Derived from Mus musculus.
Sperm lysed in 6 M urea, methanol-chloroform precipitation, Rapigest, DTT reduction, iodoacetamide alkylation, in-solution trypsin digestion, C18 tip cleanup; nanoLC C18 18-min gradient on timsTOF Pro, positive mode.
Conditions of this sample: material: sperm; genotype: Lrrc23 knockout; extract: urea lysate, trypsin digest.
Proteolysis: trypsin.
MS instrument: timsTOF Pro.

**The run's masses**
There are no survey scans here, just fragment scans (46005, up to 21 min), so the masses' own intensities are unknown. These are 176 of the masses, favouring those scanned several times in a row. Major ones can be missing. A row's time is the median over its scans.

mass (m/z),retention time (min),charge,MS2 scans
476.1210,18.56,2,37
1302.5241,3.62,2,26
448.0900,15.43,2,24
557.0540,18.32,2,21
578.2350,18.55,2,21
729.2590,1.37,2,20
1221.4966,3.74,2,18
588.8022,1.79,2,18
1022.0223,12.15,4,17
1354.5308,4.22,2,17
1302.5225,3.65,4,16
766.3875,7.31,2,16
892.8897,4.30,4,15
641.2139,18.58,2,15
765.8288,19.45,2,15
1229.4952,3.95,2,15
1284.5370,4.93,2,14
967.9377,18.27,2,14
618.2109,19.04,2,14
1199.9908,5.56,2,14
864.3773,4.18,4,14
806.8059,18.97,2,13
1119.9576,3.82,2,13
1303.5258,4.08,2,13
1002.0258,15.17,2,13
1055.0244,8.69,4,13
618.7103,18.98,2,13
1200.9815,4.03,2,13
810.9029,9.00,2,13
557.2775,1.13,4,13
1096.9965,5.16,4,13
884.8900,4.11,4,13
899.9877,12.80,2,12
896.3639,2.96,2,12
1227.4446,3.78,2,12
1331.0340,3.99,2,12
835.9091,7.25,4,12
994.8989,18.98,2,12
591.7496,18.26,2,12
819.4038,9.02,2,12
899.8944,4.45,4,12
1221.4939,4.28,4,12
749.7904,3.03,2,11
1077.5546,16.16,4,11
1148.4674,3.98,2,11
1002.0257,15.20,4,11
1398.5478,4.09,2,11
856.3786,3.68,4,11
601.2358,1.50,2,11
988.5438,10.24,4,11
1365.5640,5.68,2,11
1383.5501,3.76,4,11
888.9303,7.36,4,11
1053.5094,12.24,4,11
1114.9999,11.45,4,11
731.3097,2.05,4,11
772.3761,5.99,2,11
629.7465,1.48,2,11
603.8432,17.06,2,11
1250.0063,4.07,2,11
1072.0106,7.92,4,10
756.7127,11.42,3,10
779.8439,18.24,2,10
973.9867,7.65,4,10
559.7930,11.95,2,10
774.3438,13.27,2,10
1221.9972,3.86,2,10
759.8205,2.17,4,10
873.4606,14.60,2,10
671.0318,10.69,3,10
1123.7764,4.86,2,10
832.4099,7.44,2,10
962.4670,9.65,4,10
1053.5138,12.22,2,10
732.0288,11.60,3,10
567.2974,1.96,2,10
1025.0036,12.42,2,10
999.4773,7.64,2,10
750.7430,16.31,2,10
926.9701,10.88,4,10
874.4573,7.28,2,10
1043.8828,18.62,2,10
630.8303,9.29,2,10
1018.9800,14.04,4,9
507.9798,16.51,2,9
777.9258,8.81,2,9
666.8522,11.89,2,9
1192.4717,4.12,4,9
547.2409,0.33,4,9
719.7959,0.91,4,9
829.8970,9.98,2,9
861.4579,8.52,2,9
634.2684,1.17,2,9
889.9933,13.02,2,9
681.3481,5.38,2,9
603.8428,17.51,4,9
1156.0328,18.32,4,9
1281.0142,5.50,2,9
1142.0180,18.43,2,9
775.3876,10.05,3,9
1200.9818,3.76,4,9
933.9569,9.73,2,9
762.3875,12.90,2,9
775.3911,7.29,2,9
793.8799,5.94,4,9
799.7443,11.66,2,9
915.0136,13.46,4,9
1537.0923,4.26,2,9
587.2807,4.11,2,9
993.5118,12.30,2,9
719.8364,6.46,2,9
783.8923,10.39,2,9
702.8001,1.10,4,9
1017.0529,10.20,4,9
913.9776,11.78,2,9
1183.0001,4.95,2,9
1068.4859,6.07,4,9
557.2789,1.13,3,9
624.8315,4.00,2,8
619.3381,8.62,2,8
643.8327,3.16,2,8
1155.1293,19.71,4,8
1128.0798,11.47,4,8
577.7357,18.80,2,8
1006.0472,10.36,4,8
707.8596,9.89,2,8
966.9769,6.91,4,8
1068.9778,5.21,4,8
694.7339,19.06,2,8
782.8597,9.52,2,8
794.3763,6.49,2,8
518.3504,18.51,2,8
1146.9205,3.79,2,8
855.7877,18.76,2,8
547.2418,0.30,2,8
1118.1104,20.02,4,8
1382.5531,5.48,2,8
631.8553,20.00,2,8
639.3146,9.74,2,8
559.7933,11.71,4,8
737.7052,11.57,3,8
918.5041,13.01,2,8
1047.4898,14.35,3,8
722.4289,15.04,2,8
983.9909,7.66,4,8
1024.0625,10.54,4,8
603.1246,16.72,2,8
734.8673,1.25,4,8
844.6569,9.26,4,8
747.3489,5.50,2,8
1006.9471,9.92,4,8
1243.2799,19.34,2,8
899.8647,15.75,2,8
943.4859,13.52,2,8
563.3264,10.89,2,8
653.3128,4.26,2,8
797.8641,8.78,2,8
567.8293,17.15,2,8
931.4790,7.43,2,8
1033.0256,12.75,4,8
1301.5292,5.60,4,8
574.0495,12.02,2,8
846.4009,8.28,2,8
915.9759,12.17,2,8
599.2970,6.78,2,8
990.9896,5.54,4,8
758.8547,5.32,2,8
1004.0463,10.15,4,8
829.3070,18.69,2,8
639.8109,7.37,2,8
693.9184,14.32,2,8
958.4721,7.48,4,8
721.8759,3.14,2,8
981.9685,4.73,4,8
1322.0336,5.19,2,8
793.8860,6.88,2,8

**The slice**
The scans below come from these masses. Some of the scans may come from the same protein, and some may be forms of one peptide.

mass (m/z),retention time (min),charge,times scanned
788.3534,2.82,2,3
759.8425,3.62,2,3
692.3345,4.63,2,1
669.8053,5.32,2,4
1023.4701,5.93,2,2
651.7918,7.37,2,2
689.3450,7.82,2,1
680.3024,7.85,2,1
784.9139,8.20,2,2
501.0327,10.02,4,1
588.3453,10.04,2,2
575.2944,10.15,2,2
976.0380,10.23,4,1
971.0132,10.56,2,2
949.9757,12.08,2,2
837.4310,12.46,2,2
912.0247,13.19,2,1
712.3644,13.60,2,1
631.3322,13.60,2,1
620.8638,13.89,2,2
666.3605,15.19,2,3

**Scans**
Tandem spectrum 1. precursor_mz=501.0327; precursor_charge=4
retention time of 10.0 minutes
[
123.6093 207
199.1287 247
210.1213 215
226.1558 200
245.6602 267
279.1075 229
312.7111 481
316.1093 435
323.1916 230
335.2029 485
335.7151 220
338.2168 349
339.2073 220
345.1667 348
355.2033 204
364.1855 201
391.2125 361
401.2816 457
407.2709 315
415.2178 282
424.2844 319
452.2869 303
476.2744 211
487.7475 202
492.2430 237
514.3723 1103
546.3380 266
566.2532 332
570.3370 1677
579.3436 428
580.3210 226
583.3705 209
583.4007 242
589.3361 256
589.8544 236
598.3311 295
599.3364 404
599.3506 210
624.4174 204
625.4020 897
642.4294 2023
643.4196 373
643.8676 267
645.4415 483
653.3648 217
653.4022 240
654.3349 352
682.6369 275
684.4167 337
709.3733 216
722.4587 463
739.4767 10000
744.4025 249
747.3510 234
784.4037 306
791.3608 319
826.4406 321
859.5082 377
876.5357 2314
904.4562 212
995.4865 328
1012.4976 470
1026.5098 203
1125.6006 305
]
Candidates: {"QVKPYVEE(-h2o)GLHPQIIIR": 0.85, "none of these": 0.15}
Marked peaks: y3 401.28, y4 514.37, y5 642.43, y6 739.48, y7 876.54, y10++ 579.34, y11++ 643.87, b9 1012.50, b10 1125.60, y5-NH3 625.40, y6-NH3 722.46, y7-NH3 859.51, y10-H2O++ 570.34, b2-H2O 210.12, b3-H2O 338.22, b3-NH3 339.21, b5-H2O 598.33, b7-H2O 826.44, b9-NH3 995.49, int. KP 226.16, int. PQII 452.29

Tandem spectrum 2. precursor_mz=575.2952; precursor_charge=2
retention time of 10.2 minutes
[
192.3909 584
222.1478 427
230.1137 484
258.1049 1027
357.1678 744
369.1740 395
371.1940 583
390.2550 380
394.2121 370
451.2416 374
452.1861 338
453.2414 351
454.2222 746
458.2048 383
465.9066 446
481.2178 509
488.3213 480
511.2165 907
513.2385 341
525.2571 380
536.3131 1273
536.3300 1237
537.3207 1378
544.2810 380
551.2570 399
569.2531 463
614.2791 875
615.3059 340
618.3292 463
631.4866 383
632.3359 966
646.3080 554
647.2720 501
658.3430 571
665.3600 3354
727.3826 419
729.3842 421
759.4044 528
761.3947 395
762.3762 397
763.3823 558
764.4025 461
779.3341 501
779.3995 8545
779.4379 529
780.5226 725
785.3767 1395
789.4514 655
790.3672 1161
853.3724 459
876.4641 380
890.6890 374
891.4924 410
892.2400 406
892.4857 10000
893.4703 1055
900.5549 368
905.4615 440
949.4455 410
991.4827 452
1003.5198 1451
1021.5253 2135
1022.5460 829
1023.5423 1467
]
Candidates: {"(cam)-AELNEFLTR": 0.85, "none of these": 0.15}
Marked peaks: y4 536.31, y5 665.36, y6 779.40, y7 892.49, y8 1021.53, b2 258.10, b3 371.19, b5 614.28, y6-H2O 761.39, y6-NH3 762.38, y8-H2O 1003.52, a2 230.11

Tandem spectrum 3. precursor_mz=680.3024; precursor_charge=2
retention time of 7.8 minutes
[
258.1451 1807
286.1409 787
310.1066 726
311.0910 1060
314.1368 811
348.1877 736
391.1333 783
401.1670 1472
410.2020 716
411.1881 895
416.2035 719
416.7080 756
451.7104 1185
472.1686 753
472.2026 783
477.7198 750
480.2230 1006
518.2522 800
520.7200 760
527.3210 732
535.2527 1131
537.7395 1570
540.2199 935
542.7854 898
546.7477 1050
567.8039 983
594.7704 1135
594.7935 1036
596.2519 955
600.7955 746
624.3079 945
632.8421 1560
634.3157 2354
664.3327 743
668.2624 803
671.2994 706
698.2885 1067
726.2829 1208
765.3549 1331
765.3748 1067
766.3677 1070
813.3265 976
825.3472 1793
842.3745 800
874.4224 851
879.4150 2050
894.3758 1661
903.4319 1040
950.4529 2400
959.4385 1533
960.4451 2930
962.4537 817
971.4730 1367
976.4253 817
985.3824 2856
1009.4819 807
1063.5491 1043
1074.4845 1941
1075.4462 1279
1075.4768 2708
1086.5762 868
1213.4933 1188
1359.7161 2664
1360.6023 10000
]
Candidates: {"(cam)-DIDGHMVC(cam)LDK": 0.65, "D(cam)IDGHMVC(cam)LDK": 0.05, "none of these": 0.30}
Marked peaks for the first candidate: y4 535.25, y5 634.32, y6 765.35, y7++ 451.71, y8 959.44, y8++ 480.22, y9 1074.48, y9++ 537.74, b2 286.14, b3 401.17, b6 726.28, b7 825.35, b8 985.38, b10 1213.49, a2 258.15, a6 698.29, p-H2O++ 671.30

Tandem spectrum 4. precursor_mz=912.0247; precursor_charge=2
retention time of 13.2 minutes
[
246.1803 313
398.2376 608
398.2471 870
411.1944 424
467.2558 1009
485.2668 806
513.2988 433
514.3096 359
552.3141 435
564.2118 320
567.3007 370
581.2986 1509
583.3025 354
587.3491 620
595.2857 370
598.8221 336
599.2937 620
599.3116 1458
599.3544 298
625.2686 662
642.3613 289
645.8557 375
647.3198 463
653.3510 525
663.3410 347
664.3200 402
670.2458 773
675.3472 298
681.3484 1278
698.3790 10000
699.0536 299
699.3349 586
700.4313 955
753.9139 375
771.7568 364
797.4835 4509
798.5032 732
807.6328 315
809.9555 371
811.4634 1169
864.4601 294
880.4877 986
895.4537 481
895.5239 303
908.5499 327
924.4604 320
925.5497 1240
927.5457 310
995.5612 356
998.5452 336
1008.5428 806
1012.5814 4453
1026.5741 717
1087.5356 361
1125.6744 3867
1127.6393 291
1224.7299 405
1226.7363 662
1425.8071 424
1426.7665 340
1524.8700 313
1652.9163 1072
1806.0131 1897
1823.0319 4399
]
Candidates: {"(cam)-LQVSNVLSQPLAQAAVK": 0.90}
Marked peaks: y2 246.18, y6 587.35, y7 700.43, y8 797.48, y9 925.55, y10 1012.58, y11 1125.67, y12 1224.73, y14 1425.81, y15 1524.87, y16 1652.92, b3 398.24, b4 485.27, b5 599.31, b6 698.38, b7 811.46, y10-NH3 995.56, b4-H2O 467.26, b5-H2O 581.30, b6-NH3 681.35, b8-H2O 880.49, b9-H2O 1008.54, p 1823.03, int. PLAQAA 552.31

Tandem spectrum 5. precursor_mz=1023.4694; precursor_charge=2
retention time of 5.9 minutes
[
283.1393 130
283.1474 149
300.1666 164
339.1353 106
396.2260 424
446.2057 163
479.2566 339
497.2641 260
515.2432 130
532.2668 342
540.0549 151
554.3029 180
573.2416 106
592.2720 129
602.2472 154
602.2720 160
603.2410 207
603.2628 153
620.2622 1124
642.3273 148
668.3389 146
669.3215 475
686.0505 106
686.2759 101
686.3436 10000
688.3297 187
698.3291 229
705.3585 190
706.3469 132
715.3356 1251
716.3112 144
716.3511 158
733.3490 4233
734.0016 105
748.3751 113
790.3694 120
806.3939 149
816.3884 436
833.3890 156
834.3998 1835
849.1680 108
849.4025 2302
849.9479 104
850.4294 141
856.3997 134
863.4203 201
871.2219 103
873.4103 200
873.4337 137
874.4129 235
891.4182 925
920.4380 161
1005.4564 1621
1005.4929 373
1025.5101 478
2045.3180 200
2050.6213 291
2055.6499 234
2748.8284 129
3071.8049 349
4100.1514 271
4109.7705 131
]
Candidates: {"SSYPGQITGNM(ox)IC(cam)VGFLEG": 0.90}
Marked peaks: b6 620.26, b7 733.35, b8 834.40, b9 891.42, b10 1005.46, b6-H2O 602.25, b6-NH3 603.24, b7-H2O 715.34, b7-NH3 716.31, b8-H2O 816.39, b9-H2O 873.41, a6 592.27, a7 705.36, a9 863.42, int. PGQ 283.14, int. PGQI 396.23

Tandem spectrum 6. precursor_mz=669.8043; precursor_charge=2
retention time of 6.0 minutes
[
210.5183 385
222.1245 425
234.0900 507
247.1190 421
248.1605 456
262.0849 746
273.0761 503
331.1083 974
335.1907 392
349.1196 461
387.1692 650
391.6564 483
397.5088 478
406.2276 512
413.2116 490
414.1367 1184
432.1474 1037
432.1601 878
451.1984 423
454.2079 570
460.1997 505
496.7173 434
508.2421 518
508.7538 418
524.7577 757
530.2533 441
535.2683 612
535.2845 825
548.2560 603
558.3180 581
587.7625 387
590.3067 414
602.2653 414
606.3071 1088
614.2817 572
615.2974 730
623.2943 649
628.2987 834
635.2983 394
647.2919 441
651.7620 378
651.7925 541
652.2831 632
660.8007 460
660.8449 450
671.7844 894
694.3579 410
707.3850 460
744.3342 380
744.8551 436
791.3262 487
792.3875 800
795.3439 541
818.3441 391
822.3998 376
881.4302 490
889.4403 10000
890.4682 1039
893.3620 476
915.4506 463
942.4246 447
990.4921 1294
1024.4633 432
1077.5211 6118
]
Candidates: {"TC(cam)STPWAESATK": 0.99}
Marked peaks: y2 248.16, y4 406.23, y5 535.27, y6 606.31, y7 792.39, y8 889.44, y9 990.49, y10 1077.52, b2 262.08, b3 349.12, y10-H2O++ 530.25, b3-H2O 331.11, b4-H2O 432.16, a2 234.09, p-H2O++ 660.80

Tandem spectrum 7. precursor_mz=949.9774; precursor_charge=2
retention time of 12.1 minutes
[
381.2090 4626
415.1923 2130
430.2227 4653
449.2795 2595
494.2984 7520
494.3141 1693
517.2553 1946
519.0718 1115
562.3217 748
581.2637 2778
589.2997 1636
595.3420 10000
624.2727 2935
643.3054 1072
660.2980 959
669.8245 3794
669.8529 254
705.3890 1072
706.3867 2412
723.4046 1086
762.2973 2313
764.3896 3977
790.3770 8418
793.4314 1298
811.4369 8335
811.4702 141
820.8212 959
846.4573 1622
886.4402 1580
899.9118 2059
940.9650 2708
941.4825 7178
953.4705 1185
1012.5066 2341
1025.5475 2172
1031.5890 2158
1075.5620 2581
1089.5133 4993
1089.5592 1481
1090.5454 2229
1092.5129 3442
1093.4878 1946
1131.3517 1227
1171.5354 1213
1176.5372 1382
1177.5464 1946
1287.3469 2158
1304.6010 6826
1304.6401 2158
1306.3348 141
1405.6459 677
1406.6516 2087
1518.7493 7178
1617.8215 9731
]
Candidates: {"GQ(-nh3)IVLTQSPAVM(ox)SASPGEK": 0.35, "none of these": 0.65}
Marked peaks: y4 430.22, y5 517.26, y11 1089.51, y12 1176.54, y13 1304.60, y14 1405.65, y15 1518.75, y16 1617.82, b4 381.21, b5 494.30, b6 595.34, b7 723.40, b7-H2O 705.39, b7-NH3 706.39, p-H2O++ 940.97, p-NH3++ 941.48, y12 isotope 1177.55

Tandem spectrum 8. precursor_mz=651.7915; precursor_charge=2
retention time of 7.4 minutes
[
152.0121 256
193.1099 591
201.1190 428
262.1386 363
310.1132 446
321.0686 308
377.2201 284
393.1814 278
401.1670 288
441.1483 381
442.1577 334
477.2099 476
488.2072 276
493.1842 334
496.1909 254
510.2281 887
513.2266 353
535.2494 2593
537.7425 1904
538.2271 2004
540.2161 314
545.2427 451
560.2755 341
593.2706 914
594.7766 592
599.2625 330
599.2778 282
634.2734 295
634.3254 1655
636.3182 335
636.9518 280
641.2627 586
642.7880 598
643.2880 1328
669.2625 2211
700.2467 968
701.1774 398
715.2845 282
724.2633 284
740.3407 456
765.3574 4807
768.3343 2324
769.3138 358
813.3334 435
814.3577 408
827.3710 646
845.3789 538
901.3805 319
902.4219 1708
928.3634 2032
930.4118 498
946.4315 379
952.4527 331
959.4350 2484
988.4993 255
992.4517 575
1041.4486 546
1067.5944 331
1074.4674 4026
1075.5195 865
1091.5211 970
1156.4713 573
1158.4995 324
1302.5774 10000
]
Candidates: {"DIDGHMVC(cam)LDK": 0.99}
Marked peaks: y2 262.14, y4 535.25, y5 634.33, y6 765.36, y7 902.42, y8 959.44, y9 1074.47, y9++ 537.74, b4 401.17, b5 538.23, b6 669.26, b7 768.33, b8 928.36, b9 1041.45, b10 1156.47, a5 510.23, a7 740.34, p-H2O++ 642.79, p-NH3++ 643.29, p 1302.58, int. DGH 310.11

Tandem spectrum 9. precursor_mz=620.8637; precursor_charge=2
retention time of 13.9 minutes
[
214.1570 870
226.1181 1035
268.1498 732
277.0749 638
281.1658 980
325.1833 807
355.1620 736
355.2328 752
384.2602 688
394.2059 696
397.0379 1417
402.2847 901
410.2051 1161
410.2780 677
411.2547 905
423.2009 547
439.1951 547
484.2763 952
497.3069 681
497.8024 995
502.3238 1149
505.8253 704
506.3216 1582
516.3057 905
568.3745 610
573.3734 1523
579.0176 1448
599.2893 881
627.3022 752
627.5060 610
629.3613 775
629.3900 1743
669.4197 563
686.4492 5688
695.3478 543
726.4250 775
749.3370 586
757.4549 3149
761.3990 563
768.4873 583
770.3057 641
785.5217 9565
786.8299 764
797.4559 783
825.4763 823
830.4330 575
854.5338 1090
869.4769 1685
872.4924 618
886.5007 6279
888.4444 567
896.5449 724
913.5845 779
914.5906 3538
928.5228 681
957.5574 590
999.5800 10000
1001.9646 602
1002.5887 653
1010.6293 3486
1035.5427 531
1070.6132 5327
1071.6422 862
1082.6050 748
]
Candidates: {"(cam)-LALEQIDLIR": 0.85, "none of these": 0.15}
Marked peaks: y4 516.31, y5 629.39, y6 757.45, y7 886.50, y8 999.58, y9 1070.61, b3 355.23, b4 484.28, y3-NH3 384.26, y7-NH3 869.48, a2 214.16

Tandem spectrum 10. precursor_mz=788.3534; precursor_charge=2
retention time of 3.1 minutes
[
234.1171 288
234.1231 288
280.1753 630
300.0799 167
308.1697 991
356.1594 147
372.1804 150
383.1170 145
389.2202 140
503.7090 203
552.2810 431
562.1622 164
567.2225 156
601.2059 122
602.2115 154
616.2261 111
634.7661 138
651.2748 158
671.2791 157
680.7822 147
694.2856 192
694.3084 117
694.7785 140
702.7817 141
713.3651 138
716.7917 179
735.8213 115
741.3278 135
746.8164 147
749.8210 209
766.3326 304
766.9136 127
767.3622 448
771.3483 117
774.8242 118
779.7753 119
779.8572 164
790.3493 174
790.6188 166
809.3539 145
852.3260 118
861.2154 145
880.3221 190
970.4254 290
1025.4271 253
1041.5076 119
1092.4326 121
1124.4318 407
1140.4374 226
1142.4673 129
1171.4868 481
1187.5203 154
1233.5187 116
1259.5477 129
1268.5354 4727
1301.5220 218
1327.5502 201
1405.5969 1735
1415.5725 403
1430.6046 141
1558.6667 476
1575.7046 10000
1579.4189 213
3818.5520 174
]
Candidates: {"(cam)-IHPSDSDTNYNQK": 0.85, "none of these": 0.15}
Marked peaks: y3 389.22, y4 552.28, y6 767.36, y10 1171.49, y11 1268.54, y11++ 634.77, y12 1405.60, b2 308.17, b6 694.31, b7 809.35, b11 1301.52, b11++ 651.27, y3-NH3 372.18, y12-NH3++ 694.78, b9-H2O++ 503.71, a2 280.18, p-NH3++ 779.86, p 1575.70

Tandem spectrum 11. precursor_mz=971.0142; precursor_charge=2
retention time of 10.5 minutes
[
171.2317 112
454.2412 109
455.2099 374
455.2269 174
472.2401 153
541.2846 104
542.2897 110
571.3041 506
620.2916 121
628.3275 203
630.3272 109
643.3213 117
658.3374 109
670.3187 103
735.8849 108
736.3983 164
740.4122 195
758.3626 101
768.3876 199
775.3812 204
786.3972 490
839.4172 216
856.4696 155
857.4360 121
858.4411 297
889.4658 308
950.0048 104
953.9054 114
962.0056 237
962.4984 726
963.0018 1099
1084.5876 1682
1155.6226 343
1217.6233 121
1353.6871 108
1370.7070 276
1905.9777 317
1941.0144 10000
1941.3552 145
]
Candidates: {"QTLEVSQAPVIFSHSAAR": 0.99}
Marked peaks: y5 541.28, y7 775.38, y10 1084.59, y11 1155.62, y13 1370.71, y16++ 856.47, b4 472.24, b5 571.30, b6 658.34, b7 786.40, b8 857.44, y7-NH3 758.36, y13-NH3 1353.69, b4-NH3 455.21, b7-H2O 768.39, b8-H2O 839.42, p-H2O++ 962.01, p-NH3++ 962.50, p 1941.01, p-NH3++ isotope 963.00

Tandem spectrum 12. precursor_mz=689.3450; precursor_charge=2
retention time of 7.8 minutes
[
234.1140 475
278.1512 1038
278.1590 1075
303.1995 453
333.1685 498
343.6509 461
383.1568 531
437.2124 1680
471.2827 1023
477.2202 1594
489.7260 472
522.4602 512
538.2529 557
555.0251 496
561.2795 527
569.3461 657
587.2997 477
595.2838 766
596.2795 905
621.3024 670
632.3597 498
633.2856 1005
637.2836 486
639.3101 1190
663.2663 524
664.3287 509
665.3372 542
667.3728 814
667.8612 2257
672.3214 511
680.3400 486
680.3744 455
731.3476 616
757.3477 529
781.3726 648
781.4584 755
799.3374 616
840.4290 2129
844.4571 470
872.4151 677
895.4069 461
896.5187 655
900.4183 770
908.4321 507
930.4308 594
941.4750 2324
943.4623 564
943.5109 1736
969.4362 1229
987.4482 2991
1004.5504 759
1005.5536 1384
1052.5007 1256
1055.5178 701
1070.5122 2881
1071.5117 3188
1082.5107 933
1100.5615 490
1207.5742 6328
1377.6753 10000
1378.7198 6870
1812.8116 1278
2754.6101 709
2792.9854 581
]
Candidates: {"GIHETTFNSIMK": 0.99}
Marked peaks: y2 278.15, y7 840.43, y8 941.48, y9 1070.51, y10 1207.57, b4 437.21, b5 538.25, b6 639.31, b8 900.42, b9 987.45, y9-H2O 1052.50, y10-H2O++ 595.28, b6-H2O 621.30, b9-H2O 969.44, b10-H2O 1082.51, p-H2O++ 680.34, p 1377.68, y9 isotope 1071.51

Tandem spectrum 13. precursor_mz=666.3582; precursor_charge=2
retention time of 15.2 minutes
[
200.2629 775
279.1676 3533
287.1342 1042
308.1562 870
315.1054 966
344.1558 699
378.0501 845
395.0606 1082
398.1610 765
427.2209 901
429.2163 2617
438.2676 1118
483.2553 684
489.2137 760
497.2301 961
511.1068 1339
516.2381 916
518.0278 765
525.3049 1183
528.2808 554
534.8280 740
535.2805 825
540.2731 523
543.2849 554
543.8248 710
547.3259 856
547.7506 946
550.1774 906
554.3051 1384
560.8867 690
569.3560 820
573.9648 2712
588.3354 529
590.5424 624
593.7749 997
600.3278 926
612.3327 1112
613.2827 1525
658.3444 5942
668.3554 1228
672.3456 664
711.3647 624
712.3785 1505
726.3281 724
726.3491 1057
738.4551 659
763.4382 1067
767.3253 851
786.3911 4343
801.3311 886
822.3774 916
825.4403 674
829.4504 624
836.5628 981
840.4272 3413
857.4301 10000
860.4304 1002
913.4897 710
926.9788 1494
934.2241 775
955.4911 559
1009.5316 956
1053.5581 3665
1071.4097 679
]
Candidates: no peptide assigned

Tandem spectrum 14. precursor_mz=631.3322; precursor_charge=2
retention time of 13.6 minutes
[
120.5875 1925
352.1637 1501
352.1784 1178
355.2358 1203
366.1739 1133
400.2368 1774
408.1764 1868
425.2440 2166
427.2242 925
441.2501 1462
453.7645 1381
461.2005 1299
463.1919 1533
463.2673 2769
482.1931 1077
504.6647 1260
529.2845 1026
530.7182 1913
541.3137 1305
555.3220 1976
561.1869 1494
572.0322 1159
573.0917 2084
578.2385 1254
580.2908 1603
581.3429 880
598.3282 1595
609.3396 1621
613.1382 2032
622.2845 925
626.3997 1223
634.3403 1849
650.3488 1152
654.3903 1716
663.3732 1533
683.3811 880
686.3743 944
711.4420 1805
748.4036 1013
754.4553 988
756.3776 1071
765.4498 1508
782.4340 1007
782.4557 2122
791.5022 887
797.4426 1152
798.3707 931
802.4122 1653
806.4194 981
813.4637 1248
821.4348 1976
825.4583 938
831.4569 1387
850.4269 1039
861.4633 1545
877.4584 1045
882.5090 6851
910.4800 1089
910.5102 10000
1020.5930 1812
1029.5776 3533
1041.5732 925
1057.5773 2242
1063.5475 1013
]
Candidates: {"LRDGLVGAQFW": 0.98}
Marked peaks: y2 352.16, y8 877.46, b5 555.32, b6 654.39, b8 782.46, b9 910.51, b10 1057.58, b10++ 529.28, y3-NH3 463.19, a6 626.40, a8 754.46, a9 882.51, a10 1029.58

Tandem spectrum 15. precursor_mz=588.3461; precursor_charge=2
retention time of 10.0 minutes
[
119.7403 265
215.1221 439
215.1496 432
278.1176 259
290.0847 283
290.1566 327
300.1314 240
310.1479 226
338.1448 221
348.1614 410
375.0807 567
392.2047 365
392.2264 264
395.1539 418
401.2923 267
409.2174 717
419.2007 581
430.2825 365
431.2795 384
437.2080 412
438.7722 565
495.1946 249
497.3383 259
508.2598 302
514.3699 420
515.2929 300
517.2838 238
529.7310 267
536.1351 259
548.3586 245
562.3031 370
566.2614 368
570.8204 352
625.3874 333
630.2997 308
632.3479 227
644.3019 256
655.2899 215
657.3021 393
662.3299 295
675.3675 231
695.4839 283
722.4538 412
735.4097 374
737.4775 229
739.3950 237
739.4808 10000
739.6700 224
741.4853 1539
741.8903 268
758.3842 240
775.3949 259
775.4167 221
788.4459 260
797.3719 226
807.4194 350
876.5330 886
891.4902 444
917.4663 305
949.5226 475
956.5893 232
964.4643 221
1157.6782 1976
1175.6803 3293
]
Compared with scan 1, this peptide measures about 825.42 Da lighter. Recurring here: scan 1's y3, y4, y6 and y7.
Candidates: {"EGLHPQIIIR": 0.55, "none of these": 0.45}
Marked peaks: y3 401.29, y4 514.37, y6 739.48, y7 876.53, y7++ 438.77, b4 437.21, b6 662.33, b7 775.42, y4-NH3 497.34, y6-NH3 722.45, b4-H2O 419.20, b7-NH3 758.38, a4 409.22, p 1175.68

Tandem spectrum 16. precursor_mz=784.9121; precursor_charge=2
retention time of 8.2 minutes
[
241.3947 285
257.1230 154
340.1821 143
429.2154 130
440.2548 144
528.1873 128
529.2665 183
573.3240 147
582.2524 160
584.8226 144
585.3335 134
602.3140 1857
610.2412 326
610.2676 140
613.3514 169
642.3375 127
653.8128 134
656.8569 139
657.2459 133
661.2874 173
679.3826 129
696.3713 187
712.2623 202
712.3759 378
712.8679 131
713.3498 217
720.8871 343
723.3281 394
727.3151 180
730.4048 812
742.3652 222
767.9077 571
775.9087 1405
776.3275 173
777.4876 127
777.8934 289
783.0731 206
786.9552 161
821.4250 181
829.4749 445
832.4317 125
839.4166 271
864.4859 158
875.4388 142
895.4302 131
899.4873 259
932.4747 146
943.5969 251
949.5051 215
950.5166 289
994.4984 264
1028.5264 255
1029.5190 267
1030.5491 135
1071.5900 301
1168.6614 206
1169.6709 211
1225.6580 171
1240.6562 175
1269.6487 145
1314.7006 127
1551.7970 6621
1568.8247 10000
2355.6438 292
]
Candidates: no peptide assigned

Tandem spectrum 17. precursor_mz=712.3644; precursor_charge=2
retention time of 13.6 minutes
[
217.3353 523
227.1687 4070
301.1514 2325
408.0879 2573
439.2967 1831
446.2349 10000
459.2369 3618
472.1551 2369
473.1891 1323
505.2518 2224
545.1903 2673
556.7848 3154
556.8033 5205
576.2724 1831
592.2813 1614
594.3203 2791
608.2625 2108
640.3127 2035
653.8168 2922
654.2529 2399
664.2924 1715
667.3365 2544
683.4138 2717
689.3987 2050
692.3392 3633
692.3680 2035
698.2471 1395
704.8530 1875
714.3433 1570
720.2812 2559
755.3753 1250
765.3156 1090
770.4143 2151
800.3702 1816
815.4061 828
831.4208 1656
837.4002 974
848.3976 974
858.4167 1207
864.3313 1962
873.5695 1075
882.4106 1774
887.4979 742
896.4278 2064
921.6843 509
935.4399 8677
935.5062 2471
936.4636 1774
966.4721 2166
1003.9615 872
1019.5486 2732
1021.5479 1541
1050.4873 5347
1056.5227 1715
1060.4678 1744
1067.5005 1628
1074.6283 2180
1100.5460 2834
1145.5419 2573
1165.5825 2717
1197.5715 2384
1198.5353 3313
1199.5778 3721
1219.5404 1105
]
Candidates: {"LLFDQDVFPSSR": 0.99}
Marked peaks: y4 446.23, y6 692.37, y8 935.44, y9 1050.49, y10 1197.57, b7 831.42, y5-NH3 576.27, b6-H2O 714.34, b10-NH3 1145.54

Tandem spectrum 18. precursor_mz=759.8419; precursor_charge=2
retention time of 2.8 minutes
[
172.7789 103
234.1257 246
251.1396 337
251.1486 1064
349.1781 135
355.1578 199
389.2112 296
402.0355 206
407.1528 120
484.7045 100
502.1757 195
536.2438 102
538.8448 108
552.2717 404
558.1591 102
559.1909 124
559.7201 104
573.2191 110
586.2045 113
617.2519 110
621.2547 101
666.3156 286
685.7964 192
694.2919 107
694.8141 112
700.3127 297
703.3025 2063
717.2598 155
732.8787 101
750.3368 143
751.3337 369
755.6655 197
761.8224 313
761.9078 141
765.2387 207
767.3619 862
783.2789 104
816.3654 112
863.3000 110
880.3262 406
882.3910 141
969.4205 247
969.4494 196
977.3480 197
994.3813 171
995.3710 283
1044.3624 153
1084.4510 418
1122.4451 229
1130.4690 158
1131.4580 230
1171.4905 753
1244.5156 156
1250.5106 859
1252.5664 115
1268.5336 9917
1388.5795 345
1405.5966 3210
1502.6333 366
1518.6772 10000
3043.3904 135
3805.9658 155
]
Against scan 10, the neutral mass is about 57.02 Da lighter. The peaks in common include scan 10's y3, y4, y6, y10, y11 and y12. Moved by the same mass: scan 10's b2 to 251.15, b11 to 1244.52.
Candidates: {"IHPSDSDTNYNQK": 0.99}
Marked peaks: y3 389.21, y4 552.27, y5 666.32, y6 767.36, y7 882.39, y8 969.42, y9 1084.45, y10 1171.49, y11 1268.53, y12 1405.60, y12++ 703.30, b2 251.15, b10 1130.47, b11 1244.52, y6-NH3 750.34, y11-H2O 1250.51, y12-NH3 1388.58, y12-H2O++ 694.29, p-NH3++ 751.33, p 1518.68, int. PSDSD 502.18

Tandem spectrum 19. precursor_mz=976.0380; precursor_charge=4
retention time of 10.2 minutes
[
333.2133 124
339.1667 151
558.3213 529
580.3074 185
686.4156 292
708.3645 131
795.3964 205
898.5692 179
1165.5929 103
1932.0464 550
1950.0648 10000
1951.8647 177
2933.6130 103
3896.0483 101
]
Candidates: {"GWSC(cam)IILFLVATATGVHSHVQLQQPGAELVKPGASVK isolated at M+2": 0.55, "none of these": 0.45}
Marked peaks: y3 333.21, y6 558.32, y7 686.42, y9 898.57, p++ 1950.06

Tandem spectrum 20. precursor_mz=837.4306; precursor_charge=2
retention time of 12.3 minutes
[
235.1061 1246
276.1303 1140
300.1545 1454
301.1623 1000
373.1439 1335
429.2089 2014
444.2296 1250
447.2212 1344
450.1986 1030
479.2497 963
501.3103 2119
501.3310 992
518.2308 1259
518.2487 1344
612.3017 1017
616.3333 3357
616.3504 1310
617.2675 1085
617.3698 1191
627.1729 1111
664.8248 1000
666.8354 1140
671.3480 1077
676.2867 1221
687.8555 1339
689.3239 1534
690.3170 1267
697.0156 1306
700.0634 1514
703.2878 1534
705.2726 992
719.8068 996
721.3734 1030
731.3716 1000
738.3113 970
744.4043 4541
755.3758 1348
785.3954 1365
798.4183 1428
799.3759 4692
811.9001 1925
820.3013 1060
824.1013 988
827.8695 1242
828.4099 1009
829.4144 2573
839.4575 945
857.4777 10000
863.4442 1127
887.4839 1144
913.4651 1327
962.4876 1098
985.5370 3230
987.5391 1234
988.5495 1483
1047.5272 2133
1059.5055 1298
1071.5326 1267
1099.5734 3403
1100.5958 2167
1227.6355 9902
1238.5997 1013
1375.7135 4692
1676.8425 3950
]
Candidates: {"(cam)-ELFQNQLQDVNLR": 0.70, "none of these": 0.30}
Marked peaks: y4 501.31, y5 616.33, y6 744.40, y7 857.48, y8 985.54, y9 1099.57, y10 1227.64, y11++ 687.86, b2 300.15, b3 447.22, b5 689.32, b3-H2O 429.21, b6-H2O 799.38, int. FQ 276.13, int. FQNQ 518.23

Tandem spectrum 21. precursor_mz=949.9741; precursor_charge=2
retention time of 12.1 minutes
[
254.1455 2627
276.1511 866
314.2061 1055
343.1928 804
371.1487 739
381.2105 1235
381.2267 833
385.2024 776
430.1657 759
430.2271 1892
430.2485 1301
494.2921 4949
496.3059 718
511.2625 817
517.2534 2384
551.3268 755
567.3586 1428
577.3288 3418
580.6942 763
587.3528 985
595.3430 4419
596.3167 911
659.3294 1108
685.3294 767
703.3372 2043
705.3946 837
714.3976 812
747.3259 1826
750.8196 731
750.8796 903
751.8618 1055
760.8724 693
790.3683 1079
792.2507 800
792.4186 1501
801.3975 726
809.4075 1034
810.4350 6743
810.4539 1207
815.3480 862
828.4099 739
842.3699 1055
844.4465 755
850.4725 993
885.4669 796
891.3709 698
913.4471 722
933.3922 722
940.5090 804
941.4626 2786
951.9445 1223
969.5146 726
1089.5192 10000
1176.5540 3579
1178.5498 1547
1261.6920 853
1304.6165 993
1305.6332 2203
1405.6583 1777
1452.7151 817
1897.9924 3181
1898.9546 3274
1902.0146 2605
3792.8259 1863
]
Candidates: {"GQ(-nh3)IVLTQSPAVM(ox)SASPGEK": 0.70, "none of these": 0.30}
Marked peaks: y2 276.15, y4 430.23, y5 517.25, y11 1089.52, y12 1176.55, y13 1304.62, y14 1405.66, y14++ 703.34, y16++ 809.41, b4 381.21, b5 494.29, b6 595.34, b8 810.44, y15-H2O++ 750.88, b6-H2O 577.33, b7-H2O 705.39, b8-H2O 792.42, b15-NH3 1452.72, a3 254.15, p-NH3++ 941.46, p 1898.95, int. VLT 314.21

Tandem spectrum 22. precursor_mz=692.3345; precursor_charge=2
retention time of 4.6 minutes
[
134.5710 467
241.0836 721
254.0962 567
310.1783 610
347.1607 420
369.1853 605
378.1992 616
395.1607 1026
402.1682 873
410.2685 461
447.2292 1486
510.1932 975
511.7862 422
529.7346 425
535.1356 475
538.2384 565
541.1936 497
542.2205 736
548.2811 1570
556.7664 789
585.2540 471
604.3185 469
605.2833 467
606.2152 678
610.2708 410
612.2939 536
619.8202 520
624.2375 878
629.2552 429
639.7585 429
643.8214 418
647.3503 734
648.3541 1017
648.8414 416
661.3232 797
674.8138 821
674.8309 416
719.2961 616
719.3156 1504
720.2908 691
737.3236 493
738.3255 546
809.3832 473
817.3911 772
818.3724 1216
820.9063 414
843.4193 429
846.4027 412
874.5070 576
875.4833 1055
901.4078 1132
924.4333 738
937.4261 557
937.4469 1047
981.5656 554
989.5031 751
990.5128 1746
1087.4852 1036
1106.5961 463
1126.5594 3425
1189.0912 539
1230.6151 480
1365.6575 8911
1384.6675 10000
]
Candidates: {"EQHDNIVTHYK": 0.99}
Marked peaks: y2 310.18, y3 447.23, y4 548.28, y5 647.35, y8 989.50, y9 1126.56, b3 395.16, b4 510.19, b5 624.24, b6 737.32, b8 937.45, b2-NH3 241.08, b5-H2O 606.22, b6-H2O 719.32, b6-NH3 720.29, b7-H2O 818.37, b10-H2O++ 610.27

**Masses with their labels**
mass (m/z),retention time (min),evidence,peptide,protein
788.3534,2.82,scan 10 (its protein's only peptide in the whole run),(cam)-IHPSDSDTNYNQK,Ig heavy chain V region 102 (P01750) (rests on one peptide)
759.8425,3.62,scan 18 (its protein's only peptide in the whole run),IHPSDSDTNYNQK,Ig heavy chain V region 102 (P01750) (rests on one peptide)
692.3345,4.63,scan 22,EQHDNIVTHYK,Uso1
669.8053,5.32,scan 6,TC(cam)STPWAESATK,Dpep3
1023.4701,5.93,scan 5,SSYPGQITGNM(ox)IC(cam)VGFLEG,"Trypsin (P00761) of Sus scrofa, a contaminant"
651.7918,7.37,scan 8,DIDGHMVC(cam)LDK,Gpx4
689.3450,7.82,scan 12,GIHETTFNSIMK,Actg1 (or a close relative)
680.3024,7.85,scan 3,(cam)-DIDGHMVC(cam)LDK (uncertain),"Gpx4, if the peptide is right"
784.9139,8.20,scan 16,not assigned,-
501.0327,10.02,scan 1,QVKPYVEE(-h2o)GLHPQIIIR,Cct7
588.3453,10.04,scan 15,EGLHPQIIIR (uncertain),"Cct7, if the peptide is right"
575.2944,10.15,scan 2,(cam)-AELNEFLTR,Rps3
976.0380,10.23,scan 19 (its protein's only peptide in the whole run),GWSC(cam)IILFLVATATGVHSHVQLQQPGAELVKPGASVK isolated at M+2 (uncertain),"Ig heavy chain V region 102 (P01750), if the peptide is right (rests on one peptide)"
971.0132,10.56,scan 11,QTLEVSQAPVIFSHSAAR,Dpep3
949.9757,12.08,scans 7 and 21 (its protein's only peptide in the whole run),GQ(-nh3)IVLTQSPAVM(ox)SASPGEK (uncertain),"Anti-dectin-1 15E2 light chain (A0A097PUD0), if the peptide is right (rests on one peptide)"
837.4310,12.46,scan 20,(cam)-ELFQNQLQDVNLR (uncertain),"Dpep3, if the peptide is right"
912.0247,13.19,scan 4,(cam)-LQVSNVLSQPLAQAAVK,Rpn2
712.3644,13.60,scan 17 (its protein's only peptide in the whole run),LLFDQDVFPSSR,Btnl10 (rests on one peptide)
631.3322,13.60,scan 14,LRDGLVGAQFW,Dpep3
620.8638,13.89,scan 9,(cam)-LALEQIDLIR,Dpep3
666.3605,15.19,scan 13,not assigned,-

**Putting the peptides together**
- Scans 6, 9, 11 and 14: 4 peptides of Dipeptidase 3 (Dpep3, Q9DA79). These scans cover residues 127-137, 153-162, 221-232 and 274-291 of its 493 residues. Scan 20 may belong here too.